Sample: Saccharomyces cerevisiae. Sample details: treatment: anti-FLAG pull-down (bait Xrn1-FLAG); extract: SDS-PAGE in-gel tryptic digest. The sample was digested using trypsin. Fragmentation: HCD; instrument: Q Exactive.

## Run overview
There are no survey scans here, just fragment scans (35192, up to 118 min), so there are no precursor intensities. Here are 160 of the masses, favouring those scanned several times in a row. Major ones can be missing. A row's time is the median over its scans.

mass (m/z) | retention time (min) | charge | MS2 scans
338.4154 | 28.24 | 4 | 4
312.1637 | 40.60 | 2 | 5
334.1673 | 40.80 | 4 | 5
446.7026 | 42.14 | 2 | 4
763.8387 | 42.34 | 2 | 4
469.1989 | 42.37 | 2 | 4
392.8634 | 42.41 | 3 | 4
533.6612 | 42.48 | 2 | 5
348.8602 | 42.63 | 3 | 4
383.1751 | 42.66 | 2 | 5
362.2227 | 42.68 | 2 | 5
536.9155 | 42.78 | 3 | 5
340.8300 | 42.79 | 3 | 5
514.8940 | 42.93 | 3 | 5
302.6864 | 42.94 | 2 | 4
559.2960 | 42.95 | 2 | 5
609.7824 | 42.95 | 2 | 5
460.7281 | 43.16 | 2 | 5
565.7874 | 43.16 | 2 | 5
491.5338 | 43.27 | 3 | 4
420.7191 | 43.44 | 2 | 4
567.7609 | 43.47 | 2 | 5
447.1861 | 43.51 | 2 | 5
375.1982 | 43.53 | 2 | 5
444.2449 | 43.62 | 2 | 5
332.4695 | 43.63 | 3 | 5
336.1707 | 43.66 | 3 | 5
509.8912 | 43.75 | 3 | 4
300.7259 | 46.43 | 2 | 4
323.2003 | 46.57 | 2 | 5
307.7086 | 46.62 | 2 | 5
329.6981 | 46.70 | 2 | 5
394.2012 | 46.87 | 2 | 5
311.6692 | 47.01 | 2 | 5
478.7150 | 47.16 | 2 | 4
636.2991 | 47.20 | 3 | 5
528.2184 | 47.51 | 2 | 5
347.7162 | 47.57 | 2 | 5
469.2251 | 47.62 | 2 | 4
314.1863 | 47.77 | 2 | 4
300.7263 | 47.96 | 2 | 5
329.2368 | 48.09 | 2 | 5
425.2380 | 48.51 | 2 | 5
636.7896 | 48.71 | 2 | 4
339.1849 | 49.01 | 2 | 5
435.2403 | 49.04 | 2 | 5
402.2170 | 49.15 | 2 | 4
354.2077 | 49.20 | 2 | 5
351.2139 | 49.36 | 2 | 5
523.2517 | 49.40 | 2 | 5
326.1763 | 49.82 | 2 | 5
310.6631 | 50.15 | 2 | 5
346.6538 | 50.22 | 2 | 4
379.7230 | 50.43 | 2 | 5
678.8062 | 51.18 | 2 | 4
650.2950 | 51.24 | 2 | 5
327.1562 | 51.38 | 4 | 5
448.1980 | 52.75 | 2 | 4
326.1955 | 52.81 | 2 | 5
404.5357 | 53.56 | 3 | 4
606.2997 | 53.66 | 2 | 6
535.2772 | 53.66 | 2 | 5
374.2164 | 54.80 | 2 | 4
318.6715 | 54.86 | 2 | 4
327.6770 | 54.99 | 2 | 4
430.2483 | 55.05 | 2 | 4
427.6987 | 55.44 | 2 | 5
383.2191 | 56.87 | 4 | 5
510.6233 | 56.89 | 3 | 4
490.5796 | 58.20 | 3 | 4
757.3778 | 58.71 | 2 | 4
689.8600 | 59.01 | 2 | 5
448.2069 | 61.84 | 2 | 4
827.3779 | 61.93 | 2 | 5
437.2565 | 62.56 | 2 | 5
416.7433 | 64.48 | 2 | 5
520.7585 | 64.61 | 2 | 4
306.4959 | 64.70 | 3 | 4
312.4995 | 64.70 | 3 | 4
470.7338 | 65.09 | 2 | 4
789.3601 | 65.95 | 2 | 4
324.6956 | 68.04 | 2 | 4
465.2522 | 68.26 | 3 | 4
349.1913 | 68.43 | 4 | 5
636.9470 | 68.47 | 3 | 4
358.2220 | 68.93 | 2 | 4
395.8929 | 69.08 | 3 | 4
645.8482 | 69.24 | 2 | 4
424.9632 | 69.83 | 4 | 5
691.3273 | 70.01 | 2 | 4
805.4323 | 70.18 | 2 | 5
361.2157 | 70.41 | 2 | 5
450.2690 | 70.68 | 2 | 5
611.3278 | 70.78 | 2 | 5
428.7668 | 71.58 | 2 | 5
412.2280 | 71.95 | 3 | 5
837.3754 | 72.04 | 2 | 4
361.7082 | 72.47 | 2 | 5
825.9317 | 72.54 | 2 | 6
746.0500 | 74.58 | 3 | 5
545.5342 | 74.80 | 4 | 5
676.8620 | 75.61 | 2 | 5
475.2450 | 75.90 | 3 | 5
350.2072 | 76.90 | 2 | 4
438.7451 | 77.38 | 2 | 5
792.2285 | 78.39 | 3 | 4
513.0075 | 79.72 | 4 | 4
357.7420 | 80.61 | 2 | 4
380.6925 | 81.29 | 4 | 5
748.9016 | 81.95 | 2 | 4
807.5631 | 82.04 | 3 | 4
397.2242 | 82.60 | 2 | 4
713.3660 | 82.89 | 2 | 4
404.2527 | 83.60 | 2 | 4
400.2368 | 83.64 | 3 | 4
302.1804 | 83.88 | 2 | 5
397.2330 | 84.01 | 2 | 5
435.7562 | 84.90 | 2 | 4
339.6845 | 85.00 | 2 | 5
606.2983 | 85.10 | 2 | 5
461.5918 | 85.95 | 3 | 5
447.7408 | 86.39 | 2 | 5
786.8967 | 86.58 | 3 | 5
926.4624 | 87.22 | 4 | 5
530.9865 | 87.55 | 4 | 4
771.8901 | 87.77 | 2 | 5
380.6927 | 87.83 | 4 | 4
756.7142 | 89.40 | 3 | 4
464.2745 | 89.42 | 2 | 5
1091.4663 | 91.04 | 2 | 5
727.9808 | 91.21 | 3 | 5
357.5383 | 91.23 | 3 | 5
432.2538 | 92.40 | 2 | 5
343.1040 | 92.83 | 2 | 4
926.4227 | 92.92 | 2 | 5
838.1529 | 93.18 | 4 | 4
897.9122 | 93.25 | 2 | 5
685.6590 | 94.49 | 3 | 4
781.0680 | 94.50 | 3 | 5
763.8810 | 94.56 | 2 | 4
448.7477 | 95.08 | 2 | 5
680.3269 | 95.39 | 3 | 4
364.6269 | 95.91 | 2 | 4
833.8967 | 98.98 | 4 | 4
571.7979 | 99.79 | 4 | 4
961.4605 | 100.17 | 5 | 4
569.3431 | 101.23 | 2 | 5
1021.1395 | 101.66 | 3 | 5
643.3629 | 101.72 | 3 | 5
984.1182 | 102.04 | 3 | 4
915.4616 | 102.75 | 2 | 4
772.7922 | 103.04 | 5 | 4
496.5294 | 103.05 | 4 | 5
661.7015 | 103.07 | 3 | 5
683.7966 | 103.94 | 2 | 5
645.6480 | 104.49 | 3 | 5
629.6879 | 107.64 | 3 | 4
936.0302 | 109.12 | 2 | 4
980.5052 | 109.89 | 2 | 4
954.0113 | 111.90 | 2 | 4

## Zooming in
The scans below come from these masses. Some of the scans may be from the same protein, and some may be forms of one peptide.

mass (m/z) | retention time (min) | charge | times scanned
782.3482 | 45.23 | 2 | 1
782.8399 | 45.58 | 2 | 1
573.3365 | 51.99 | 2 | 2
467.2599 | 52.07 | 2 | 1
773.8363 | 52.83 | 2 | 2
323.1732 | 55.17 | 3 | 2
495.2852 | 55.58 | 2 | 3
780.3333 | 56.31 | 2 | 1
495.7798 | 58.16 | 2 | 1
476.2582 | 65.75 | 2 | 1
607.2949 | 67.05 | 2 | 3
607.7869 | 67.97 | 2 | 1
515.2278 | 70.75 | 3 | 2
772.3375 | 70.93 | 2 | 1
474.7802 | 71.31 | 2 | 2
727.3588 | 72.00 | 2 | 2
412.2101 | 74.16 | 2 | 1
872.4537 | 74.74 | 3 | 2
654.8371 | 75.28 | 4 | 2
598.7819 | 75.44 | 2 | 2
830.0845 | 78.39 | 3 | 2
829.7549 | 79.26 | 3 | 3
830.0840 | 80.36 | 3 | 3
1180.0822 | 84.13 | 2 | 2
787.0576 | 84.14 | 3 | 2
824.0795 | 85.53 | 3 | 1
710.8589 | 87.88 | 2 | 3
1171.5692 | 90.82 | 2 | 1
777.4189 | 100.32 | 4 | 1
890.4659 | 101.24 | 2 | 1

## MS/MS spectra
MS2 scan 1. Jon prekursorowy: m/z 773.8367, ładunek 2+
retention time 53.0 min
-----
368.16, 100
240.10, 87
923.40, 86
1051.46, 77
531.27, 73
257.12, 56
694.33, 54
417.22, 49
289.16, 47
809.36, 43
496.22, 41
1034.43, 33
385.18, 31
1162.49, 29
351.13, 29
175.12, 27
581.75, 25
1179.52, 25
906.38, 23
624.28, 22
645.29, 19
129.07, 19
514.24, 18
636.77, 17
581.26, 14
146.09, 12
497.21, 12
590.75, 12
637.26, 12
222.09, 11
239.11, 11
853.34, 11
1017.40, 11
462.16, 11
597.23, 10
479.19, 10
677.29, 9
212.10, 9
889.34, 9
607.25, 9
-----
Annotation: 175.12 = y1 +R, 289.16 = y2 +N, 417.22 = y3 +Q, 531.27 = y4 +N, 694.33 = y5 +Y, 809.36 = y6 +D, 923.40 = y7 +N, 1051.46 = y8 +Q, 1179.52 = y9 +Q, 240.10 = b2 +(pyro)-QQ, 368.16 = b3 +Q, 496.22 = b4 +Q, 624.28 = b5 +Q, 853.34 = b7 +ND, 514.24 = y4-NH3, 906.38 = y7-NH3, 1034.43 = y8-NH3, 1162.49 = y9-NH3, 581.26 = y9-H2O++, 581.75 = y9-NH3++, 645.29 = y10-H2O++, 222.09 = b2-H2O, 351.13 = b3-NH3, 479.19 = b4-NH3, 607.25 = b5-NH3, 212.10 = a2, 257.12 = internal-QQ, 385.18 = internal-QQQ
First choice: (pyro)-QQQQQNDYNQNR - confident
Protein: Enhancer of mRNA-decapping protein 3 (EDC3, P39998)

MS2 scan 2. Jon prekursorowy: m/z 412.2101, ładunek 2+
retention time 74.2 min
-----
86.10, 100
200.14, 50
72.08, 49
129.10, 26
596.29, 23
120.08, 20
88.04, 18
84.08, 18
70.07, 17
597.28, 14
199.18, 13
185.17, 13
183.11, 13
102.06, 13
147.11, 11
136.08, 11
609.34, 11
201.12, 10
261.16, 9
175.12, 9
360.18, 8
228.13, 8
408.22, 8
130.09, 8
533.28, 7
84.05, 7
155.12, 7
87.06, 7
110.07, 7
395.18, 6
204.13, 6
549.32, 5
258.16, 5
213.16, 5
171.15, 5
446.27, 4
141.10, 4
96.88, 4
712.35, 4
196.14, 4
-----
Annotation: 147.11 = y1 +K, 261.16 = y2 +N, 408.22 = y3 +F, 596.29 = y5 +GM, 228.13 = b2 +NL, 129.10 = y1-H2O, 130.09 = y1-NH3, 87.06 = a1, 200.14 = a2, 84.08 = imm K-NH3, 86.10 = imm L/I, 120.08 = imm F
First choice: NLGMFNK - confident
Protein: Enhancer of mRNA-decapping protein 3 (EDC3, P39998)

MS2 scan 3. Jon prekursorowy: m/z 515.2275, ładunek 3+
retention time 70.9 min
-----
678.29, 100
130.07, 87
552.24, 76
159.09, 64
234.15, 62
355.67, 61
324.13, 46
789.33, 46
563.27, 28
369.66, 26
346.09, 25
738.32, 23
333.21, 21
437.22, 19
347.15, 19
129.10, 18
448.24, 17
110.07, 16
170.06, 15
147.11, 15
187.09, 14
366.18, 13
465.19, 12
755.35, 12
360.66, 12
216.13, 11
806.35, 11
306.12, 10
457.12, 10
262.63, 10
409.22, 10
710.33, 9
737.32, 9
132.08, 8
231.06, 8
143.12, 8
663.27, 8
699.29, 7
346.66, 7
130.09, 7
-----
Annotation: 147.11 = y1 +K, 234.15 = y2 +S, 333.21 = y3 +V, 448.24 = y4 +D, 563.27 = y5 +D, 678.29 = y6 +D, 806.35 = y7 +Q, 324.13 = b3 +GEH, 437.22 = b4 +I, 552.24 = b5 +D, 738.32 = b6 +W, 369.66 = b6++, 699.29 = b12++, 129.10 = y1-H2O, 130.09 = y1-NH3, 216.13 = y2-H2O, 789.33 = y7-NH3, 306.12 = b3-H2O, 360.66 = b6-H2O++, 409.22 = a4, 710.33 = a6, 231.06 = internal-DD, 346.09 = internal-DDD, 366.18 = internal-HID, 110.07 = imm H, 159.09 = imm W
First choice: GEHIDWQDDDVSK - confident
Protein: Enhancer of mRNA-decapping protein 3 (EDC3, P39998)

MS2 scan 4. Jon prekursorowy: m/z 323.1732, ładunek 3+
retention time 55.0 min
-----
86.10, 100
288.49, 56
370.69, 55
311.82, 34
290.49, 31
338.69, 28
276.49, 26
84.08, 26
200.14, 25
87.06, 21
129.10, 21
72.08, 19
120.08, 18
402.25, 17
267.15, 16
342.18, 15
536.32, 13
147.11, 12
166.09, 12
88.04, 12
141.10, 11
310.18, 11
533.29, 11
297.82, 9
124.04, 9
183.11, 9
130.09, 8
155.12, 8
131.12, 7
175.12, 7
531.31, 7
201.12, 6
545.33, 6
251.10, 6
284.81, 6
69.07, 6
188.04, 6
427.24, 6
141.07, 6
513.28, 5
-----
Annotation: 147.11 = y1 +K, 536.32 = y4 +FNK, 342.18 = y5++ +M(ox), 370.69 = y6++ +G, 427.24 = y7++ +L, 129.10 = y1-H2O, 130.09 = y1-NH3, 310.18 = y5-CH4SO++, 338.69 = y6-CH4SO++, 87.06 = a1, 200.14 = a2, 84.08 = imm K-NH3, 86.10 = imm L/I, 120.08 = imm F
First choice: NLGM(ox)FNKK - confident
Protein: Enhancer of mRNA-decapping protein 3 (EDC3, P39998)

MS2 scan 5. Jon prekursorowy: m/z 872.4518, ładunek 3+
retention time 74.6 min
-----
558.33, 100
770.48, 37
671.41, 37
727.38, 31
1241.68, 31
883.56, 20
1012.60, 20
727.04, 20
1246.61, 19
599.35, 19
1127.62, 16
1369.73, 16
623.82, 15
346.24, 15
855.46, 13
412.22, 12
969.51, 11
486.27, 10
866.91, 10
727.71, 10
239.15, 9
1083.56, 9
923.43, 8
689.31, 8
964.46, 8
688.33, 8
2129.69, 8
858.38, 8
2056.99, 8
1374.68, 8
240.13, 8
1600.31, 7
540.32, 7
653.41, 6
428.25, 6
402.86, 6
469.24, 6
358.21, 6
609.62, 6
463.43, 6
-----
Annotation: 346.24 = y3 +AKK, 558.33 = y5 +PD, 671.41 = y6 +I, 770.48 = y7 +V, 883.56 = y8 +L, 1012.60 = y9 +E, 1127.62 = y10 +D, 1241.68 = y11 +N, 1369.73 = y12 +Q, 358.21 = b3 +KQT, 486.27 = b4 +Q, 599.35 = b5 +L, 855.46 = b7 +QQ, 969.51 = b8 +N, 1083.56 = b9 +N, 1246.61 = b10 +Y, 623.82 = b10++, 1374.68 = b11 +Q, 866.91 = b14++ +NDE, 923.43 = b15++ +L, 540.32 = y5-H2O, 653.41 = y6-H2O, 239.15 = b2-H2O, 240.13 = b2-NH3, 469.24 = b4-NH3, 858.38 = b14-NH3++, 964.46 = b16-NH3++, 412.22 = internal-PDAK
First choice: KQTQLQQNNYQNDELVIPDAKK - confident
Protein: Enhancer of mRNA-decapping protein 3 (EDC3, P39998)

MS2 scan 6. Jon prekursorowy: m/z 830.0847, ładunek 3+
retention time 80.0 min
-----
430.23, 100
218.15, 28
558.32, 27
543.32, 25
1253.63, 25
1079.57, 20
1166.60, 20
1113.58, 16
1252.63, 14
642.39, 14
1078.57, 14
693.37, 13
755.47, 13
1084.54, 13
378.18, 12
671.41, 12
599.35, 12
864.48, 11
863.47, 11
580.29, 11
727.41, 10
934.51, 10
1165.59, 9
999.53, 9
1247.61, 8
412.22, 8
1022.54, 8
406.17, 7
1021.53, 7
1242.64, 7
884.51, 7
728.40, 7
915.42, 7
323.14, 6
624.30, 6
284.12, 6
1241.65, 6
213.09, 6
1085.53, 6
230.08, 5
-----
Annotation: 218.15 = y2 +AK, 430.23 = y4 +PD, 543.32 = y5 +I, 642.39 = y6 +V, 755.47 = y7 +L, 884.51 = y8 +E, 999.53 = y9 +D, 1113.58 = y10 +N, 1241.65 = y11 +Q, 599.35 = b5, 727.41 = b6 +Q, 1084.54 = b9 +QN(deam)N, 1247.61 = b10 +Y, 624.30 = b10++, 412.22 = y4-H2O, 915.42 = b15-NH3++, 213.09 = internal-PD, 230.08 = internal-N(deam)N, 284.12 = internal-PDA, 406.17 = internal-NYQ, 1242.64 = y11 iso1
First choice: KQTQLQQN(deam)NYQNDELVIPDAK - doubtful; KQTQLQQNN(deam)YQNDELVIPDAK - doubtful; KQTQLQ(deam)QNNYQNDELVIPDAK - doubtful; KQTQLQQ(deam)NNYQNDELVIPDAK - doubtful
The peaks do not settle the modification site.
Protein: Enhancer of mRNA-decapping protein 3 (EDC3, P39998)

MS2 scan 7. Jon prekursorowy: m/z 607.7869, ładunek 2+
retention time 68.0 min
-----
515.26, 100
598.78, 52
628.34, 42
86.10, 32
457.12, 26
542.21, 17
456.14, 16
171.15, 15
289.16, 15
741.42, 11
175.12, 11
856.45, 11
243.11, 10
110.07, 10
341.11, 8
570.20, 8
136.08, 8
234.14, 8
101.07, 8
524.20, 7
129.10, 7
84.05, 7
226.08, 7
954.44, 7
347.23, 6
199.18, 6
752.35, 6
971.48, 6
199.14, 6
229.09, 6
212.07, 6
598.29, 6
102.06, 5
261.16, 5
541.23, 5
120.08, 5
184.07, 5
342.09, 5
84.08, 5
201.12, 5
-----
Annotation: 175.12 = y1 +R, 289.16 = y2 +N, 515.26 = y4 +PE, 628.34 = y5 +L, 741.42 = y6 +I, 856.45 = y7 +D, 971.48 = y8 +D, 226.08 = b2-H2O, 341.11 = b3-H2O, 342.09 = b3-NH3, 456.14 = b4-H2O, 457.12 = b4-NH3, 101.07 = a1, 598.78 = parent-H2O++, 84.05 = imm E-H2O, 86.10 = imm L/I, 102.06 = imm E
First choice: QN(deam)DDILPENR - fairly confident; Q(deam)NDDILPENR - doubtful
The peaks do not settle the modification site.
Protein: Enhancer of mRNA-decapping protein 3 (EDC3, P39998)

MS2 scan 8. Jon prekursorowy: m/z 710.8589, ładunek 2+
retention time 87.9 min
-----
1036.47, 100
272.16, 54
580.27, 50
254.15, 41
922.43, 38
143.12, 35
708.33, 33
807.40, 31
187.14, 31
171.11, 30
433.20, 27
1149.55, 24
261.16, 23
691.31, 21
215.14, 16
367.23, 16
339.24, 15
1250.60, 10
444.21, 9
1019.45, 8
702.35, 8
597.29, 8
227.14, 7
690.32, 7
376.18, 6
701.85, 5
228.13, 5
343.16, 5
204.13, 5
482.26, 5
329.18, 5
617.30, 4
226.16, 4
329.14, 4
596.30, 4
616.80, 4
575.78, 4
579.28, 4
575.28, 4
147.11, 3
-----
Annotation: 147.11 = y1 +K, 204.13 = y2 +G, 261.16 = y3 +G, 376.18 = y4 +D, 433.20 = y5 +G, 580.27 = y6 +F, 708.33 = y7 +Q, 807.40 = y8 +V, 922.43 = y9 +D, 1036.47 = y10 +N, 1149.55 = y11 +L, 575.28 = y11++, 1250.60 = y12 +T, 171.11 = b2 +GL, 272.16 = b3 +T, 690.32 = y7-H2O, 691.31 = y7-NH3, 1019.45 = y10-NH3, 616.80 = y12-H2O++, 617.30 = y12-NH3++, 254.15 = b3-H2O, 367.23 = b4-H2O, 482.26 = b5-NH3, 596.30 = b6-H2O, 597.29 = b6-NH3, 143.12 = a2, 701.85 = parent-H2O++, 187.14 = internal-LT-CO, 215.14 = internal-LT, 228.13 = internal-LN, 329.14 = internal-NDV, 329.18 = internal-TLN, 343.16 = internal-LND, 444.21 = internal-TLND, 575.78 = y11++ iso1, 702.35 = parent-H2O++ iso1
First choice: GLTLNDVQFGDGGK - confident
Protein: Enhancer of mRNA-decapping protein 3 (EDC3, P39998)

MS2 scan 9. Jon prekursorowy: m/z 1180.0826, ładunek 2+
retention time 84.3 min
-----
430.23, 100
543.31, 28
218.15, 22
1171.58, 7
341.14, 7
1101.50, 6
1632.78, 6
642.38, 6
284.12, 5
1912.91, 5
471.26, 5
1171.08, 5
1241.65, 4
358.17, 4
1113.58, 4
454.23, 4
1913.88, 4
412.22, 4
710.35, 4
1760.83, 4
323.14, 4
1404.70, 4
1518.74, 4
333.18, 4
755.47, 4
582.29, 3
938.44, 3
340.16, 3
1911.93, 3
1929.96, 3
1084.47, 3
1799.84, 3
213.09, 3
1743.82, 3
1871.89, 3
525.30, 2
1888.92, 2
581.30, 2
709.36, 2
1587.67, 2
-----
Annotation: 218.15 = y2 +AK, 333.18 = y3 +D, 430.23 = y4 +P, 543.31 = y5 +I, 642.38 = y6 +V, 755.47 = y7 +L, 1113.58 = y10 +NDE, 1241.65 = y11 +Q, 1404.70 = y12 +Y, 1518.74 = y13 +N, 1632.78 = y14 +N, 1760.83 = y15 +Q, 1888.92 = y16 +Q, 358.17 = b3 +QTQ, 471.26 = b4 +L, 1929.96 = b16, 412.22 = y4-H2O, 525.30 = y5-H2O, 1743.82 = y15-NH3, 1871.89 = y16-NH3, 213.09 = b2-NH3, 340.16 = b3-H2O, 341.14 = b3-NH3, 454.23 = b4-NH3, 581.30 = b5-H2O, 582.29 = b5-NH3, 709.36 = b6-H2O, 710.35 = b6-NH3, 938.44 = b8-NH3, 1101.50 = b9-NH3, 1587.67 = b13-NH3, 1799.84 = b15-NH3, 1911.93 = b16-H2O, 1912.91 = b16-NH3, 1171.08 = parent-H2O++, 1171.58 = parent-NH3++, 284.12 = internal-PDA
First choice: QTQLQQNNYQNDELVIPDAK - confident
Protein: Enhancer of mRNA-decapping protein 3 (EDC3, P39998)

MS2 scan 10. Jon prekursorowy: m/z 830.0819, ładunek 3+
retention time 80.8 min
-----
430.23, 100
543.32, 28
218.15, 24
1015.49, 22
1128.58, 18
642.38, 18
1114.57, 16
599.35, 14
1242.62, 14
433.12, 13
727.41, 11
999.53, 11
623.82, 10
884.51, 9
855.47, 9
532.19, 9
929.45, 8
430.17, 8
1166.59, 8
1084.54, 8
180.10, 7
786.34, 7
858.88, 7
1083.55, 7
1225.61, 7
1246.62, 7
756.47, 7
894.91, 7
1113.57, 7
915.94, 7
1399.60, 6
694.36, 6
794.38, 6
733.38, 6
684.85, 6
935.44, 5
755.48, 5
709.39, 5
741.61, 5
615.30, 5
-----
Relative to scan 5, the neutral mass is about 127.11 Da lighter. Recurring here: that scan's b5, b7, b9, b10 and b10++. Moved by the same mass: scan 5's y11 to 1114.57 (y10 here), y12 to 1242.62 (y11 here).
Annotation: 218.15 = y2 +AK, 430.23 = y4 +PD, 543.32 = y5 +I, 642.38 = y6 +V, 755.48 = y7 +L, 884.51 = y8 +E, 999.53 = y9 +D, 1114.57 = y10 +N(deam), 1242.62 = y11 +Q, 599.35 = b5, 727.41 = b6 +Q, 855.47 = b7 +Q, 1083.55 = b9 +NN, 1246.62 = b10 +Y, 623.82 = b10++, 1225.61 = y11-NH3, 709.39 = b6-H2O, 615.30 = b10-NH3++, 858.88 = b14-NH3++, 1084.54 = b9 iso1
First choice: KQTQLQQNNYQN(deam)DELVIPDAK - fairly confident
Protein: Enhancer of mRNA-decapping protein 3 (EDC3, P39998)

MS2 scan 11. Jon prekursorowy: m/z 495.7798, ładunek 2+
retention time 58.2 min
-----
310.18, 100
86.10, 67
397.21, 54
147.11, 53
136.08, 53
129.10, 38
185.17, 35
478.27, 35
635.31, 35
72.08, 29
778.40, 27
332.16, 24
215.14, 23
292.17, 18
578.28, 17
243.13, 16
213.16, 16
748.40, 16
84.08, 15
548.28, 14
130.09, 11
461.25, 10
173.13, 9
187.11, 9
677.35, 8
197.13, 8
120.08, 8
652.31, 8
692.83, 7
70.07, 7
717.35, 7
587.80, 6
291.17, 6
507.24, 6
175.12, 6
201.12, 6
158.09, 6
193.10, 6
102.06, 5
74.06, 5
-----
Annotation: 147.11 = y1 +K, 291.17 = y3 +SG, 507.24 = y5 +SQ(deam), 578.28 = y6 +A, 677.35 = y7 +V, 778.40 = y8 +T, 213.16 = b2 +VL, 129.10 = y1-H2O, 130.09 = y1-NH3, 187.11 = y2-NH3, 185.17 = a2, 72.08 = imm V, 74.06 = imm T, 84.08 = imm K-NH3, 86.10 = imm L/I
First choice: VLTVASQ(deam)SGK - fairly confident
Protein: Enhancer of mRNA-decapping protein 3 (EDC3, P39998)

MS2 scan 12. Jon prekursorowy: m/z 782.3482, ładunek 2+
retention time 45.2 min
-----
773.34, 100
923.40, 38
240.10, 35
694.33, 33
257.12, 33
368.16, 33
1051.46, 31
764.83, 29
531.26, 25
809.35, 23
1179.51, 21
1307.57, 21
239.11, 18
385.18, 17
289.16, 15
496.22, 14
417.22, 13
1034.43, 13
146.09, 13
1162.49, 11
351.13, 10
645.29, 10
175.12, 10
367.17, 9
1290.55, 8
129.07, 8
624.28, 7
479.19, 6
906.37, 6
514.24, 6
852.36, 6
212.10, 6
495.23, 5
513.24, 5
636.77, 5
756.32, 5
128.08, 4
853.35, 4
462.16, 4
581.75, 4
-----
Relative to scan 1, this peptide measures about 17.02 Da heavier. Recurring here: that scan's y2, y3, y4, y5, y6, y7, y8 and y9. Shifted by that mass: scan 1's b2 to 257.12, b3 to 385.18, b4 to 513.24.
Annotation: 175.12 = y1 +R, 289.16 = y2 +N, 417.22 = y3 +Q, 531.26 = y4 +N, 694.33 = y5 +Y, 809.35 = y6 +D, 923.40 = y7 +N, 1051.46 = y8 +Q, 1179.51 = y9 +Q, 1307.57 = y10 +Q, 257.12 = b2 +QQ, 385.18 = b3 +Q, 513.24 = b4 +Q, 514.24 = y4-NH3, 906.37 = y7-NH3, 1034.43 = y8-NH3, 1162.49 = y9-NH3, 581.75 = y9-NH3++, 1290.55 = y10-NH3, 645.29 = y10-H2O++, 239.11 = b2-H2O, 240.10 = b2-NH3, 367.17 = b3-H2O, 368.16 = b3-NH3, 495.23 = b4-H2O, 496.22 = b4-NH3, 624.28 = b5-NH3, 852.36 = b7-H2O, 773.34 = parent-H2O++
First choice: QQQQQNDYNQNR - confident
Protein: Enhancer of mRNA-decapping protein 3 (EDC3, P39998)

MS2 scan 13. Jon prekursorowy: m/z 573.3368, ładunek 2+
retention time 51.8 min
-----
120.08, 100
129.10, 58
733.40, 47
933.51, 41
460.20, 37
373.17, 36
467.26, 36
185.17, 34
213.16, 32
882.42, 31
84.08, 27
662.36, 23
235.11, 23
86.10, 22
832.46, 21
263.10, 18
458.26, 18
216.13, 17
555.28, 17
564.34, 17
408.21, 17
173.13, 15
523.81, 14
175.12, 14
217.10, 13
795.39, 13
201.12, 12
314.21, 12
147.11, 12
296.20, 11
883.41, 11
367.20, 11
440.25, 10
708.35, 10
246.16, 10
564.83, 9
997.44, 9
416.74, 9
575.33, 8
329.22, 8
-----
Compared with scan 11, this peptide measures about 155.11 Da heavier. Recurring here: scan 11's b2. Shifted by that mass: scan 11's y5 to 662.36 (y6 here), y6 to 733.40 (y7 here), y7 to 832.46 (y8 here), y8 to 933.51 (y9 here).
Annotation: 175.12 = y1 +R, 575.33 = y5, 662.36 = y6 +S, 733.40 = y7 +A, 367.20 = y7++, 832.46 = y8 +V, 416.74 = y8++, 933.51 = y9 +T, 467.26 = y9++, 523.81 = y10++ +L, 213.16 = b2 +VL, 314.21 = b3 +T, 458.26 = y9-H2O++, 296.20 = b3-H2O, 185.17 = a2, 173.13 = internal-TV-CO, 201.12 = internal-TV, 84.08 = imm K-NH3, 86.10 = imm L/I
First choice: VLTVASQSGKR - confident
Protein: Enhancer of mRNA-decapping protein 3 (EDC3, P39998)

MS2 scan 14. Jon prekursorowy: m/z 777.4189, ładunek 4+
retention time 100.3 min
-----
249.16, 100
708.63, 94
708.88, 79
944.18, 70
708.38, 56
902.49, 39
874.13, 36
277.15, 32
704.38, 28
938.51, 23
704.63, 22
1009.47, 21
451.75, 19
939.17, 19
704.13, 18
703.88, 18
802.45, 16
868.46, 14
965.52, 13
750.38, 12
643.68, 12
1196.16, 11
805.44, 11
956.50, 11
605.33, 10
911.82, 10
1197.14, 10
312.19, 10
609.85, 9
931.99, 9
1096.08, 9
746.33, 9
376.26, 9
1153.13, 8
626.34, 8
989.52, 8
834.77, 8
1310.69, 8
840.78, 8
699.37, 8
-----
Annotation: 376.26 = y3 +KTK, 605.33 = y5 +ND, 805.44 = y7 +SI, 902.49 = y8 +P, 451.75 = y8++, 989.52 = y9 +S, 750.38 = y14++, 931.99 = y17++ +HLI, 1096.08 = y20++ +NIT, 1310.69 = y24++, 874.13 = y24+++, 911.82 = y25+++ +I, 944.18 = y26+++ +P, 708.38 = y26++++, 277.15 = b2 +YL, 699.37 = b6-NH3, 249.16 = a2, 312.19 = internal-PIT, 708.63 = y26++++ iso1, 708.88 = y26++++ iso2
First choice: YLPITQSLNITHLIHSATNSPSINDKTK - fairly confident
Protein: Enhancer of mRNA-decapping protein 3 (EDC3, P39998)

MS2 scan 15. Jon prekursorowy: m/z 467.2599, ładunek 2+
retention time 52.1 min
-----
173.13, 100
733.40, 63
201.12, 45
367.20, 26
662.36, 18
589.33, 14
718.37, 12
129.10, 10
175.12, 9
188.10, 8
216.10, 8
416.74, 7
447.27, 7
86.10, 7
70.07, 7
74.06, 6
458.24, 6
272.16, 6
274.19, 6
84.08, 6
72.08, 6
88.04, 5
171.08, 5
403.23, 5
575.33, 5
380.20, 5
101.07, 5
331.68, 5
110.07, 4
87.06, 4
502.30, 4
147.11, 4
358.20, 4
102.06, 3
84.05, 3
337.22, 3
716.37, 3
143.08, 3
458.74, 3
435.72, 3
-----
Relative to scan 13, the neutral mass is about 212.15 Da lighter. The peaks in common include that scan's y1, y5, y6, y7, y7++ and y8++.
Annotation: 175.12 = y1 +R, 447.27 = y4 +SGK, 575.33 = y5 +Q, 662.36 = y6 +S, 331.68 = y6++, 733.40 = y7 +A, 367.20 = y7++, 416.74 = y8++ +V, 201.12 = b2 +TV, 272.16 = b3 +A, 380.20 = b8++, 716.37 = y7-NH3, 358.20 = y7-H2O++, 74.06 = a1, 173.13 = a2, 188.10 = internal-SQ-CO, 216.10 = internal-SQ, 72.08 = imm V, 84.05 = imm Q-NH3, 84.08 = imm K-NH3, 101.07 = imm Q
First choice: TVASQSGKR - confident
Protein: Enhancer of mRNA-decapping protein 3 (EDC3, P39998)

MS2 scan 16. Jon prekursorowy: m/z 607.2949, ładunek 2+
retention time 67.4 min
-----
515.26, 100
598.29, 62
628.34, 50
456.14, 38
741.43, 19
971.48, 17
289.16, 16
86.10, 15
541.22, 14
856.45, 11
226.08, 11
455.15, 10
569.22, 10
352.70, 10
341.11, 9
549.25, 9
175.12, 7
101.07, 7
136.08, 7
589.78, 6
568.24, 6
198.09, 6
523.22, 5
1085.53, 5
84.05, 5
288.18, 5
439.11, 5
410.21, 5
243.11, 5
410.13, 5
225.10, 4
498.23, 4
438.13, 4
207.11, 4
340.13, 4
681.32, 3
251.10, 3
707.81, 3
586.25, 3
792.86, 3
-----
Compared with scan 7, the neutral mass is about 0.98 Da lighter. Recurring here: that scan's y1, y2, y4, y5, y6, y7 and y8.
Annotation: 175.12 = y1 +R, 289.16 = y2 +N, 515.26 = y4 +PE, 628.34 = y5 +L, 741.43 = y6 +I, 856.45 = y7 +D, 971.48 = y8 +D, 1085.53 = y9 +N, 243.11 = b2 +QN, 586.25 = b5 +DDI, 498.23 = y4-NH3, 225.10 = b2-H2O, 226.08 = b2-NH3, 340.13 = b3-H2O, 341.11 = b3-NH3, 455.15 = b4-H2O, 456.14 = b4-NH3, 568.24 = b5-H2O, 569.22 = b5-NH3, 681.32 = b6-H2O, 101.07 = a1, 598.29 = parent-H2O++, 84.05 = imm E-H2O, 86.10 = imm L/I
First choice: QNDDILPENR - confident
Protein: Enhancer of mRNA-decapping protein 3 (EDC3, P39998)

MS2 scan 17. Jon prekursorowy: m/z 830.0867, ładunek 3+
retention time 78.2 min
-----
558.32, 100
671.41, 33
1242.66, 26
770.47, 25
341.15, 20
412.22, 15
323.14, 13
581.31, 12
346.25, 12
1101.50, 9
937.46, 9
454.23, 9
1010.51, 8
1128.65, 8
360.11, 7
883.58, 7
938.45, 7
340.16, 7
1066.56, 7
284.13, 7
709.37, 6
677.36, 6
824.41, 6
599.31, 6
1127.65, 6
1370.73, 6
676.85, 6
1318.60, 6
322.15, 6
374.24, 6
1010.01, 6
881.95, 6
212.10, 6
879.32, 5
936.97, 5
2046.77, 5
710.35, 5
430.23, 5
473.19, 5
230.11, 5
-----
Compared with scan 5, the neutral mass is about 127.10 Da lighter. Shared peaks include scan 5's y3, y5, y6 and y7.
Annotation: 346.25 = y3 +AKK, 558.32 = y5 +PD, 671.41 = y6 +I, 770.47 = y7 +V, 1127.65 = y10 +DEL, 1242.66 = y11 +N(deam), 1370.73 = y12 +Q, 824.41 = y14++ +NY, 230.11 = b2 +QT, 599.31 = b5 +QLQ, 676.85 = y12-H2O++, 677.36 = y12-NH3++, 212.10 = b2-H2O, 340.16 = b3-H2O, 341.15 = b3-NH3, 454.23 = b4-NH3, 581.31 = b5-H2O, 709.37 = b6-H2O, 710.35 = b6-NH3, 937.46 = b8-H2O, 938.45 = b8-NH3, 1101.50 = b9-NH3, 284.13 = internal-PDA, 360.11 = internal-N(deam)DE, 412.22 = internal-PDAK, 1128.65 = y10 iso1
First choice: QTQLQQNNYQN(deam)DELVIPDAKK - fairly confident
Protein: Enhancer of mRNA-decapping protein 3 (EDC3, P39998)

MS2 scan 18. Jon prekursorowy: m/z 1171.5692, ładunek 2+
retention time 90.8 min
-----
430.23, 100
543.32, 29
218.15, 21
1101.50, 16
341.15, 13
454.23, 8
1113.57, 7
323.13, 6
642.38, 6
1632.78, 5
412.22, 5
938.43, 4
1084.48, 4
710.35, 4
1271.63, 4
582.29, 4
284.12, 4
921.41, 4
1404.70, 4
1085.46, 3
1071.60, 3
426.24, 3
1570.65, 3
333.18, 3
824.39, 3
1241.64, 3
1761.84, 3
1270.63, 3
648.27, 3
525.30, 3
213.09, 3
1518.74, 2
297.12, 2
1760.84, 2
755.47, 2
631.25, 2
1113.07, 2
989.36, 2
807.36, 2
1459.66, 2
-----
Relative to scan 9, this peptide measures about 17.03 Da lighter. The peaks in common include scan 9's y6, y7, y10, y11, y12, y13, y14 and y15. Moved by the same mass: that scan's b3 to 341.15, b4 to 454.23.
Annotation: 218.15 = y2 +AK, 333.18 = y3 +D, 430.23 = y4 +P, 543.32 = y5 +I, 642.38 = y6 +V, 755.47 = y7 +L, 1113.57 = y10 +NDE, 1241.64 = y11 +Q, 1404.70 = y12 +Y, 1518.74 = y13 +N, 1632.78 = y14 +N, 1760.84 = y15 +Q, 213.09 = b2 +(pyro)-QT, 341.15 = b3 +Q, 454.23 = b4 +L, 582.29 = b5 +Q, 710.35 = b6 +Q, 824.39 = b7 +N, 938.43 = b8 +N, 1101.50 = b9 +Y, 412.22 = y4-H2O, 525.30 = y5-H2O, 323.13 = b3-H2O, 807.36 = b7-NH3, 921.41 = b8-NH3, 1084.48 = b9-NH3, 1570.65 = b13-NH3, 426.24 = a4, 284.12 = internal-PDA, 1761.84 = y15 iso1
First choice: (pyro)-QTQLQQNNYQNDELVIPDAK - confident
Protein: Enhancer of mRNA-decapping protein 3 (EDC3, P39998)

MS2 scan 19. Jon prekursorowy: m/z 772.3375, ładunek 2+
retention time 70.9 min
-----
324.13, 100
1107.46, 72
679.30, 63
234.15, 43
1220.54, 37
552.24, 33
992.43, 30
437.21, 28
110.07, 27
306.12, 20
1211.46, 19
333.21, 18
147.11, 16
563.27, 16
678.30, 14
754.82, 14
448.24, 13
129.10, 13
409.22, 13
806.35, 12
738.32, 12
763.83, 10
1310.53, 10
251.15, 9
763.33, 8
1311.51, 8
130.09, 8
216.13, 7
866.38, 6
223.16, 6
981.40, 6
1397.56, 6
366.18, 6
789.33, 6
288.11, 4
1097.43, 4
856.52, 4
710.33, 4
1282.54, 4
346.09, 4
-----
Same neutral mass as scan 3, in a different charge state and at about the same time. Shared peaks include scan 3's b6, y1, y2, y3, y4, y5, y6 and y7.
Annotation: 147.11 = y1 +K, 234.15 = y2 +S, 333.21 = y3 +V, 448.24 = y4 +D, 563.27 = y5 +D, 678.30 = y6 +D, 806.35 = y7 +Q, 992.43 = y8 +W, 1107.46 = y9 +D, 1220.54 = y10 +I, 679.30 = y11++ +H, 324.13 = b3 +GEH, 437.21 = b4 +I, 552.24 = b5 +D, 738.32 = b6 +W, 866.38 = b7 +Q, 981.40 = b8 +D, 1211.46 = b10 +DD, 1310.53 = b11 +V, 1397.56 = b12 +S, 129.10 = y1-H2O, 130.09 = y1-NH3, 216.13 = y2-H2O, 789.33 = y7-NH3, 306.12 = b3-H2O, 409.22 = a4, 1282.54 = a11, 763.33 = parent-H2O++, 763.83 = parent-NH3++, 223.16 = internal-HI-CO, 251.15 = internal-HI, 346.09 = internal-DDD, 366.18 = internal-HID, 110.07 = imm H
First choice: GEHIDWQDDDVSK - confident
Protein: Enhancer of mRNA-decapping protein 3 (EDC3, P39998)

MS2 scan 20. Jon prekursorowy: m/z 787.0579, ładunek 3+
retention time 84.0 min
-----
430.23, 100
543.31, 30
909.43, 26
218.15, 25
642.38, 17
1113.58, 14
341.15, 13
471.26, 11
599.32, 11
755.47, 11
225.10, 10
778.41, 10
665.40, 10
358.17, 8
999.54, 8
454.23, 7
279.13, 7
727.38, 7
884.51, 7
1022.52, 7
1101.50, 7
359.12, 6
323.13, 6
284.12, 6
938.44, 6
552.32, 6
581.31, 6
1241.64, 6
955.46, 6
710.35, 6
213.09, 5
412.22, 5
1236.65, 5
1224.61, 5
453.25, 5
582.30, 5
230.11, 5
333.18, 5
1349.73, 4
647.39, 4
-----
The same neutral mass as scan 9, at another charge and at about the same time. The peaks in common include scan 9's y2, y3, y4, y5, y6, y7, y10 and y11.
Annotation: 218.15 = y2 +AK, 333.18 = y3 +D, 430.23 = y4 +P, 543.31 = y5 +I, 642.38 = y6 +V, 755.47 = y7 +L, 884.51 = y8 +E, 999.54 = y9 +D, 1113.58 = y10 +N, 1241.64 = y11 +Q, 230.11 = b2 +QT, 358.17 = b3 +Q, 471.26 = b4 +L, 599.32 = b5 +Q, 727.38 = b6 +Q, 955.46 = b8 +NN, 412.22 = y4-H2O, 1224.61 = y11-NH3, 213.09 = b2-NH3, 341.15 = b3-NH3, 453.25 = b4-H2O, 454.23 = b4-NH3, 581.31 = b5-H2O, 710.35 = b6-NH3, 938.44 = b8-NH3, 1101.50 = b9-NH3, 284.12 = internal-PDA, 359.12 = internal-NDE
First choice: QTQLQQNNYQNDELVIPDAK - confident
Protein: Enhancer of mRNA-decapping protein 3 (EDC3, P39998)

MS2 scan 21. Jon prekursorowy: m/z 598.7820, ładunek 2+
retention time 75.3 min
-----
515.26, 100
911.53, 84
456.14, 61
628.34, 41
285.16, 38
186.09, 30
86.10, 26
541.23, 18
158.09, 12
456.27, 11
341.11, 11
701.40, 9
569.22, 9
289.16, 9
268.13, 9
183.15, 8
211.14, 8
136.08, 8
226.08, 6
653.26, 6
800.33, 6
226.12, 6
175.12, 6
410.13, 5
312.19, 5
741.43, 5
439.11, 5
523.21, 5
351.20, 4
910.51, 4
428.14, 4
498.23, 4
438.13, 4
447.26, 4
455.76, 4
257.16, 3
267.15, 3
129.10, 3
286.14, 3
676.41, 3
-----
Against scan 16, the neutral mass is about 17.03 Da lighter. Shared peaks include that scan's y1, y2, y4, y5 and y6. Moved by the same mass: scan 16's b2 to 226.08, b5 to 569.22.
Annotation: 175.12 = y1 +R, 289.16 = y2 +N, 515.26 = y4 +PE, 628.34 = y5 +L, 741.43 = y6 +I, 226.08 = b2 +(pyro)-QN, 341.11 = b3 +D, 456.14 = b4 +D, 569.22 = b5 +I, 158.09 = y1-NH3, 498.23 = y4-NH3, 438.13 = b4-H2O, 439.11 = b4-NH3, 428.14 = a4, 541.23 = a5, 183.15 = internal-LP-CO, 211.14 = internal-LP, 86.10 = imm L/I
First choice: (pyro)-QNDDILPENR - confident
Protein: Enhancer of mRNA-decapping protein 3 (EDC3, P39998)

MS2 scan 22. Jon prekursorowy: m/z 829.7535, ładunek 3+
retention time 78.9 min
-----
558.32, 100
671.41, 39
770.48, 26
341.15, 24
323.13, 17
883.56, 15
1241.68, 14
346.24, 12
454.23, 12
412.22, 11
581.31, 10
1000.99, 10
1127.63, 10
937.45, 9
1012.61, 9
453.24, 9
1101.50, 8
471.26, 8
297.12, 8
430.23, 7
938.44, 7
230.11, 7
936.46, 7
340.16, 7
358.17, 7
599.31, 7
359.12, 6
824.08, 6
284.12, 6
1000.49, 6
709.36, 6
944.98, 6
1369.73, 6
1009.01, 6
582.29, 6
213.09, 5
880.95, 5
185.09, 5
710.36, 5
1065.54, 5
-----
Relative to scan 17, this peptide measures about 1.00 Da lighter. The peaks in common include scan 17's b2, b5, y3, y5, y6, y7 and y10. Moved by the same mass: that scan's y11 to 1241.68, y12 to 1369.73.
Annotation: 346.24 = y3 +AKK, 558.32 = y5 +PD, 671.41 = y6 +I, 770.48 = y7 +V, 883.56 = y8 +L, 1012.61 = y9 +E, 1127.63 = y10 +D, 1241.68 = y11 +N, 1369.73 = y12 +Q, 880.95 = y15++ +NNY, 944.98 = y16++ +Q, 1009.01 = y17++ +Q, 1065.54 = y18++ +L, 230.11 = b2 +QT, 358.17 = b3 +Q, 471.26 = b4 +L, 599.31 = b5 +Q, 936.46 = y16-NH3++, 1000.49 = y17-NH3++, 213.09 = b2-NH3, 340.16 = b3-H2O, 341.15 = b3-NH3, 453.24 = b4-H2O, 454.23 = b4-NH3, 581.31 = b5-H2O, 582.29 = b5-NH3, 709.36 = b6-H2O, 937.45 = b8-H2O, 938.44 = b8-NH3, 1101.50 = b9-NH3, 824.08 = parent-NH3+++, 284.12 = internal-PDA, 359.12 = internal-NDE, 412.22 = internal-PDAK, 1000.99 = y17-NH3++ iso1
First choice: QTQLQQNNYQNDELVIPDAKK - confident
Protein: Enhancer of mRNA-decapping protein 3 (EDC3, P39998)

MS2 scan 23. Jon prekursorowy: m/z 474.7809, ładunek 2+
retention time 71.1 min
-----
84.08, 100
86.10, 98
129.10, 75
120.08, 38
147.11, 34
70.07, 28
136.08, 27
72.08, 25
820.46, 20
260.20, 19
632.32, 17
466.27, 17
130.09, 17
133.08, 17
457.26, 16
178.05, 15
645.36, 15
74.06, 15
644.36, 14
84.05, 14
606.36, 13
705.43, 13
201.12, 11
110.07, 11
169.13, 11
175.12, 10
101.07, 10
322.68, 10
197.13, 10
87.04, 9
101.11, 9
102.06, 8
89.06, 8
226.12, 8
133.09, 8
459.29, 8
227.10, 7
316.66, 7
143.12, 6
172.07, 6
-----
Annotation: 147.11 = y1 +K, 260.20 = y2 +L, 459.29 = y4 +AQ, 606.36 = y5 +F, 705.43 = y6 +V, 820.46 = y7 +D, 129.10 = y1-H2O, 130.09 = y1-NH3, 226.12 = b2-H2O, 227.10 = b2-NH3, 101.11 = a1, 466.27 = parent-NH3++, 72.08 = imm V, 84.05 = imm Q-NH3, 84.08 = imm K-NH3, 86.10 = imm L/I, 101.07 = imm Q, 120.08 = imm F
First choice: KDVFAQLK - confident
Protein: Enhancer of mRNA-decapping protein 3 (EDC3, P39998)

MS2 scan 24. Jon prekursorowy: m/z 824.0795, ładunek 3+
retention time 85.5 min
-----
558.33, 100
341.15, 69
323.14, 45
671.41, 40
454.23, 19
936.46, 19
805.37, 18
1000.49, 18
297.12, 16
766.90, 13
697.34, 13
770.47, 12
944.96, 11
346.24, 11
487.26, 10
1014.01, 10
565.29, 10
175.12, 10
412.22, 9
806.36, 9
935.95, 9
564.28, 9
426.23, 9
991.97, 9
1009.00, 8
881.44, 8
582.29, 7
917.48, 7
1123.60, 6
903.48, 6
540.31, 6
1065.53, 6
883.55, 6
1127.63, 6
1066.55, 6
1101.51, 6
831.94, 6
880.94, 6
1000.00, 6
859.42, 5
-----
Against scan 22, the neutral mass is about 17.02 Da lighter. Recurring here: that scan's y6, y7, y8, y10, y15++, y16++, y17++ and y18++. Moved by the same mass: that scan's b3 to 341.15, b4 to 454.23, b5 to 582.29.
Annotation: 346.24 = y3 +AKK, 558.33 = y5 +PD, 671.41 = y6 +I, 770.47 = y7 +V, 883.55 = y8 +L, 1127.63 = y10 +DE, 766.90 = y13++ +YQN, 880.94 = y15++ +NN, 944.96 = y16++ +Q, 1009.00 = y17++ +Q, 1065.53 = y18++ +L, 341.15 = b3 +(pyro)-QTQ, 454.23 = b4 +L, 582.29 = b5 +Q, 1101.51 = b9, 540.31 = y5-H2O, 935.95 = y16-H2O++, 936.46 = y16-NH3++, 1000.00 = y17-H2O++, 1000.49 = y17-NH3++, 323.14 = b3-H2O, 564.28 = b5-H2O, 426.23 = a4, 412.22 = internal-PDAK, 881.44 = y15++ iso1
First choice: (pyro)-QTQLQQNNYQNDELVIPDAKK - confident
Protein: Enhancer of mRNA-decapping protein 3 (EDC3, P39998)

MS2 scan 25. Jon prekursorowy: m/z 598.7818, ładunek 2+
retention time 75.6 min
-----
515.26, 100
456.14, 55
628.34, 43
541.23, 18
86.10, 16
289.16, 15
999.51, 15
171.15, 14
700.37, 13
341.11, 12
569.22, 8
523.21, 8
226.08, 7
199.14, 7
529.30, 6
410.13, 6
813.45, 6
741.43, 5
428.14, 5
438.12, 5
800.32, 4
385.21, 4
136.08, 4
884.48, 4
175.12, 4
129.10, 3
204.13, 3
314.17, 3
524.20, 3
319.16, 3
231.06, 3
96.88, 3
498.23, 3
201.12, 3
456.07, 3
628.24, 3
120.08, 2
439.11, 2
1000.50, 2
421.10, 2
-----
Same precursor as scan 21 and at about the same time. The peaks in common include that scan's b3, b4, b5, y1, y2, y4, y5 and y6.
Annotation: 175.12 = y1 +R, 289.16 = y2 +N, 515.26 = y4 +PE, 628.34 = y5 +L, 741.43 = y6 +I, 226.08 = b2 +(pyro)-QN, 341.11 = b3 +D, 456.14 = b4 +D, 569.22 = b5 +I, 498.23 = y4-NH3, 438.12 = b4-H2O, 439.11 = b4-NH3, 428.14 = a4, 541.23 = a5, 231.06 = internal-DD, 86.10 = imm L/I
First choice: (pyro)-QNDDILPENR - confident
Protein: Enhancer of mRNA-decapping protein 3 (EDC3, P39998)

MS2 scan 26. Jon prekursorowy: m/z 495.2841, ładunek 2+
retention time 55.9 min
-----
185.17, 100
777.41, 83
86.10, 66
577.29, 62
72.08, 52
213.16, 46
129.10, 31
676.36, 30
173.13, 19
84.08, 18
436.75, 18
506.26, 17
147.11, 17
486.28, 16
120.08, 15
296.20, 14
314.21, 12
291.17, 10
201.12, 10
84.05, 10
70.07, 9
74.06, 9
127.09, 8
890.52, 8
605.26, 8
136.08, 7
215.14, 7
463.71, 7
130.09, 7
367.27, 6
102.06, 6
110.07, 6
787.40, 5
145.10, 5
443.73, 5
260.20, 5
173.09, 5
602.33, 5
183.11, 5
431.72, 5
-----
Compared with scan 11, this peptide measures about 0.99 Da lighter. Recurring here: that scan's b2, y1 and y3. Moved by the same mass: scan 11's y5 to 506.26, y6 to 577.29, y7 to 676.36, y8 to 777.41.
Annotation: 147.11 = y1 +K, 291.17 = y3 +SG, 506.26 = y5 +SQ, 577.29 = y6 +A, 676.36 = y7 +V, 777.41 = y8 +T, 213.16 = b2 +VL, 314.21 = b3 +T, 129.10 = y1-H2O, 130.09 = y1-NH3, 436.75 = y9-H2O++, 296.20 = b3-H2O, 185.17 = a2, 486.28 = parent-H2O++, 173.13 = internal-TV-CO, 183.11 = internal-TV-H2O, 201.12 = internal-TV, 215.14 = internal-LT, 72.08 = imm V, 74.06 = imm T, 84.05 = imm Q-NH3, 84.08 = imm K-NH3, 86.10 = imm L/I
First choice: VLTVASQSGK - confident
Protein: Enhancer of mRNA-decapping protein 3 (EDC3, P39998)

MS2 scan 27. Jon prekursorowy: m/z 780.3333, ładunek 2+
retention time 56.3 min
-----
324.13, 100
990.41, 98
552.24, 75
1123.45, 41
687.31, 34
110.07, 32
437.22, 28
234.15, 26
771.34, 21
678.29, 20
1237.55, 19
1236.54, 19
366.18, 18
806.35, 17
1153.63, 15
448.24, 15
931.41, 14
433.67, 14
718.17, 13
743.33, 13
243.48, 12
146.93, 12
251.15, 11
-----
Relative to scan 3, the neutral mass is about 15.99 Da heavier. Recurring here: scan 3's b3, b4, b5, y2, y4, y6 and y7.
Annotation: 234.15 = y2 +SK, 448.24 = y4 +DV, 678.29 = y6 +DD, 806.35 = y7 +Q, 1123.45 = y9 +DW(ox), 1236.54 = y10 +I, 687.31 = y11++ +H, 324.13 = b3 +GEH, 437.22 = b4 +I, 552.24 = b5 +D, 990.41 = y8-H2O, 771.34 = parent-H2O++, 251.15 = internal-HI, 366.18 = internal-HID, 110.07 = imm H, 1237.55 = y10 iso1
First choice: GEHIDW(ox)QDDDVSK - fairly confident
Protein: Enhancer of mRNA-decapping protein 3 (EDC3, P39998)

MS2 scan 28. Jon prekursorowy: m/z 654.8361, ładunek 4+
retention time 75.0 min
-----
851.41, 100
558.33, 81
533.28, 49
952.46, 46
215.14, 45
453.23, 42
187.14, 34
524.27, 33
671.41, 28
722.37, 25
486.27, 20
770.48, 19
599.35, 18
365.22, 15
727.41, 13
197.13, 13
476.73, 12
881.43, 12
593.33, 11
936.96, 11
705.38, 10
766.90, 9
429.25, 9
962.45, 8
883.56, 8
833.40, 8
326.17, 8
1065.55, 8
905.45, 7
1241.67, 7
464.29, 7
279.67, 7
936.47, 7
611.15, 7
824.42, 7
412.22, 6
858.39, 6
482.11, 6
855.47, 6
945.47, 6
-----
Against scan 5, the neutral mass is about 0.98 Da heavier. Shared peaks include scan 5's b4, b5, b7, y5, y6, y7, y8 and y11.
Annotation: 558.33 = y5, 279.67 = y5++, 671.41 = y6 +I, 770.48 = y7 +V, 883.56 = y8 +L, 1241.67 = y11 +NDE, 766.90 = y13++ +YQ, 824.42 = y14++ +N(deam), 881.43 = y15++ +N, 945.47 = y16++ +Q, 486.27 = b4, 599.35 = b5 +L, 727.41 = b6 +Q, 855.47 = b7 +Q, 936.47 = y16-H2O++, 936.96 = y16-NH3++, 858.39 = b14-H2O++, 326.17 = internal-IPD, 412.22 = internal-PDAK
First choice: KQTQLQQNN(deam)YQNDELVIPDAKK - leaning; KQTQLQQN(deam)NYQNDELVIPDAKK - doubtful; KQTQLQQNNYQ(deam)NDELVIPDAKK - doubtful
The peaks do not settle the modification site.
Protein: Enhancer of mRNA-decapping protein 3 (EDC3, P39998)

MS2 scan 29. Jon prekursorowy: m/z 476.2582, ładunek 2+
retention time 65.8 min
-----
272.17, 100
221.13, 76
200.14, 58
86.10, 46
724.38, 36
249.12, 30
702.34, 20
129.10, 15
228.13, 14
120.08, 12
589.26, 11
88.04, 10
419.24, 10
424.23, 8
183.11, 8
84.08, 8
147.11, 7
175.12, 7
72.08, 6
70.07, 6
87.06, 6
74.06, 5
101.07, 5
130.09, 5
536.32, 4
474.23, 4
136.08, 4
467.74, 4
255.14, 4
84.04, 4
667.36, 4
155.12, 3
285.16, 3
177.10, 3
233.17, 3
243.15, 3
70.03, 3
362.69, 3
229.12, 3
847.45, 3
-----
Against scan 4, the neutral mass is about 16.00 Da lighter. Shared peaks include that scan's y1 and y4. Moved by the same mass, divided by the ion's charge: that scan's y6++ to 362.69, y7++ to 419.24.
Annotation: 147.11 = y1 +K, 536.32 = y4 +FNK, 667.36 = y5 +M, 724.38 = y6 +G, 362.69 = y6++, 419.24 = y7++ +L, 228.13 = b2 +NL, 285.16 = b3 +G, 129.10 = y1-H2O, 130.09 = y1-NH3, 87.06 = a1, 200.14 = a2, 467.74 = parent-NH3++, 84.08 = imm K-NH3, 86.10 = imm L/I, 120.08 = imm F
First choice: NLGMFNKK - confident
Protein: Enhancer of mRNA-decapping protein 3 (EDC3, P39998)

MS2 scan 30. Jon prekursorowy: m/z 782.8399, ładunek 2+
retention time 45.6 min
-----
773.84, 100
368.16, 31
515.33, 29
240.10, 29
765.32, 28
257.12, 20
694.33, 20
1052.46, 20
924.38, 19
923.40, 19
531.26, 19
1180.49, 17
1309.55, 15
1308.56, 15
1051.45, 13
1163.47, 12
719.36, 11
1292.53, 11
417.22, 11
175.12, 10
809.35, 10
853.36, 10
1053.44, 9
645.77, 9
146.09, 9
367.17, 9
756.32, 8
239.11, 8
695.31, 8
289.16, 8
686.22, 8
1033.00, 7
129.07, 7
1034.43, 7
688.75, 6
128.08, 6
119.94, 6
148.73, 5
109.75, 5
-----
Annotation: 175.12 = y1 +R, 289.16 = y2 +N, 417.22 = y3 +Q, 531.26 = y4 +N, 694.33 = y5 +Y, 809.35 = y6 +D, 924.38 = y7 +N(deam), 1052.46 = y8 +Q, 1180.49 = y9 +Q, 1308.56 = y10 +Q, 257.12 = b2 +QQ, 756.32 = b6, 1034.43 = b8 +DY, 1163.47 = y9-NH3, 645.77 = y10-H2O++, 239.11 = b2-H2O, 240.10 = b2-NH3, 367.17 = b3-H2O, 368.16 = b3-NH3, 773.84 = parent-H2O++
First choice: QQQQQN(deam)DYNQNR - tentative; QQQQQ(deam)NDYNQNR - doubtful; QQQQ(deam)QNDYNQNR - doubtful
The peaks do not settle the modification site.
Protein: Enhancer of mRNA-decapping protein 3 (EDC3, P39998)

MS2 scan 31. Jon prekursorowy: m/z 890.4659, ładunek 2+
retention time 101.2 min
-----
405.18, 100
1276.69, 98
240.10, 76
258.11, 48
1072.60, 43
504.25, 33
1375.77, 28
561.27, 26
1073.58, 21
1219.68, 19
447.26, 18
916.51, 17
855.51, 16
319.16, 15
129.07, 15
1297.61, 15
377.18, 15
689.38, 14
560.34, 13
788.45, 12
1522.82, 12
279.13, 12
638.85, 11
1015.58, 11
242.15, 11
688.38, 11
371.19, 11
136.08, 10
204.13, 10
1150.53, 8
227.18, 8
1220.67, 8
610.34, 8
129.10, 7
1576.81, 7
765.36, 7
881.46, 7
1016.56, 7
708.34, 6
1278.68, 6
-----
Annotation: 204.13 = y2 +GK, 319.16 = y3 +D, 447.26 = y4 +K, 560.34 = y5 +L, 689.38 = y6 +E, 788.45 = y7 +V, 916.51 = y8 +Q, 1015.58 = y9 +V, 1072.60 = y10 +G, 610.34 = y11++ +F, 1276.69 = y12 +G, 638.85 = y12++, 1375.77 = y13 +V, 688.38 = y13++, 1522.82 = y14 +F, 258.11 = b2 +(ac)-SQ, 405.18 = b3 +F, 504.25 = b4 +V, 561.27 = b5 +G, 708.34 = b6 +F, 765.36 = b7 +G, 1576.81 = b14, 129.10 = y1-H2O, 240.10 = b2-H2O, 377.18 = a3, 881.46 = parent-H2O++
First choice: (ac)-SQFVGFGVQVELKDGK - confident
Protein: Enhancer of mRNA-decapping protein 3 (EDC3, P39998)

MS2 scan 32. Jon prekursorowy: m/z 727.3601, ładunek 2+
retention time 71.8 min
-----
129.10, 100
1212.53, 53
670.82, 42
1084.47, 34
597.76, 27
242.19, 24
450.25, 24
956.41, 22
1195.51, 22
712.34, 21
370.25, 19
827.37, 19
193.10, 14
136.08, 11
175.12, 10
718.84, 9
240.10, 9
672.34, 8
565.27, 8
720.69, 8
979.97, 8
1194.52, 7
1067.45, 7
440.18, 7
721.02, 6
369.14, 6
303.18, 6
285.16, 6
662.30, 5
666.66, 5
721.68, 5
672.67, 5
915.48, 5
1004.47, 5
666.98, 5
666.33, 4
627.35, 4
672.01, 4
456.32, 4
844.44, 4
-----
Annotation: 175.12 = y1 +R, 303.18 = y2 +Q, 450.25 = y3 +F, 565.27 = y4 +D, 712.34 = y5 +F, 827.37 = y6 +D, 956.41 = y7 +E, 1084.47 = y8 +Q, 1212.53 = y9 +Q, 670.82 = y10++ +K, 242.19 = b2 +IK, 370.25 = b3 +Q, 627.35 = b5 +QE, 1004.47 = b8 +DFD, 1194.52 = y9-H2O, 1195.51 = y9-NH3, 597.76 = y9-H2O++, 662.30 = y10-NH3++, 718.84 = parent-NH3++
First choice: IKQQEDFDFQR - confident
Protein: Enhancer of mRNA-decapping protein 3 (EDC3, P39998)

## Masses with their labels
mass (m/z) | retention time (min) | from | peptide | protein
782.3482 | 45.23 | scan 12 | QQQQQNDYNQNR | EDC3
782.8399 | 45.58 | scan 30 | QQQQQN(deam)DYNQNR (site uncertain) | EDC3
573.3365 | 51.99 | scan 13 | VLTVASQSGKR | EDC3
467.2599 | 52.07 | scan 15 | TVASQSGKR | EDC3
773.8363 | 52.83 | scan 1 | (pyro)-QQQQQNDYNQNR | EDC3
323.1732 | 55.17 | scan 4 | NLGM(ox)FNKK | EDC3
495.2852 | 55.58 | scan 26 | VLTVASQSGK | EDC3
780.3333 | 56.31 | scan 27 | GEHIDW(ox)QDDDVSK | EDC3
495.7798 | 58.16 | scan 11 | VLTVASQ(deam)SGK | EDC3
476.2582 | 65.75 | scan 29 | NLGMFNKK | EDC3
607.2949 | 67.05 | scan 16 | QNDDILPENR | EDC3
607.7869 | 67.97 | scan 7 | QN(deam)DDILPENR (site uncertain) | EDC3
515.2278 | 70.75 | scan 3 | GEHIDWQDDDVSK | EDC3
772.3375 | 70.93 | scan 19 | GEHIDWQDDDVSK | EDC3
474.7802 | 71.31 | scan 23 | KDVFAQLK | EDC3
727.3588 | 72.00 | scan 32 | IKQQEDFDFQR | EDC3
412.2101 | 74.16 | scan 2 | NLGMFNK | EDC3
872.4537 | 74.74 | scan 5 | KQTQLQQNNYQNDELVIPDAKK | EDC3
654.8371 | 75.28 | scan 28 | KQTQLQQNN(deam)YQNDELVIPDAKK (site uncertain) | EDC3
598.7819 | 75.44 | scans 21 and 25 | (pyro)-QNDDILPENR | EDC3
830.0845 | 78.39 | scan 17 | QTQLQQNNYQN(deam)DELVIPDAKK | EDC3
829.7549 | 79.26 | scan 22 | QTQLQQNNYQNDELVIPDAKK | EDC3
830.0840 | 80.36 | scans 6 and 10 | KQTQLQQNNYQN(deam)DELVIPDAK | EDC3
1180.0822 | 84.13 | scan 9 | QTQLQQNNYQNDELVIPDAK | EDC3
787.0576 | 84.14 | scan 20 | QTQLQQNNYQNDELVIPDAK | EDC3
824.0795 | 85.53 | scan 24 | (pyro)-QTQLQQNNYQNDELVIPDAKK | EDC3
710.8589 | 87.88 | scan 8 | GLTLNDVQFGDGGK | EDC3
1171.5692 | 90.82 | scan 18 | (pyro)-QTQLQQNNYQNDELVIPDAK | EDC3
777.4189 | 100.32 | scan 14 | YLPITQSLNITHLIHSATNSPSINDKTK | EDC3
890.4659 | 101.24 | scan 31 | (ac)-SQFVGFGVQVELKDGK | EDC3

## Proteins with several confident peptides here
- Scans 1, 2, 3, 4, 5, 6, 7, 8, 9, 10, 11, 12, 13, 14, 15, 16, 17, 18, 19, 20, 21, 22, 23, 24, 25, 26, 27, 28, 29, 30, 31 and 32: 17 peptides of Enhancer of mRNA-decapping protein 3 (EDC3, P39998). These scans cover residues 2-17, 30-43, 59-69, 74-134, 141-162 and 208-235 of its 551 residues.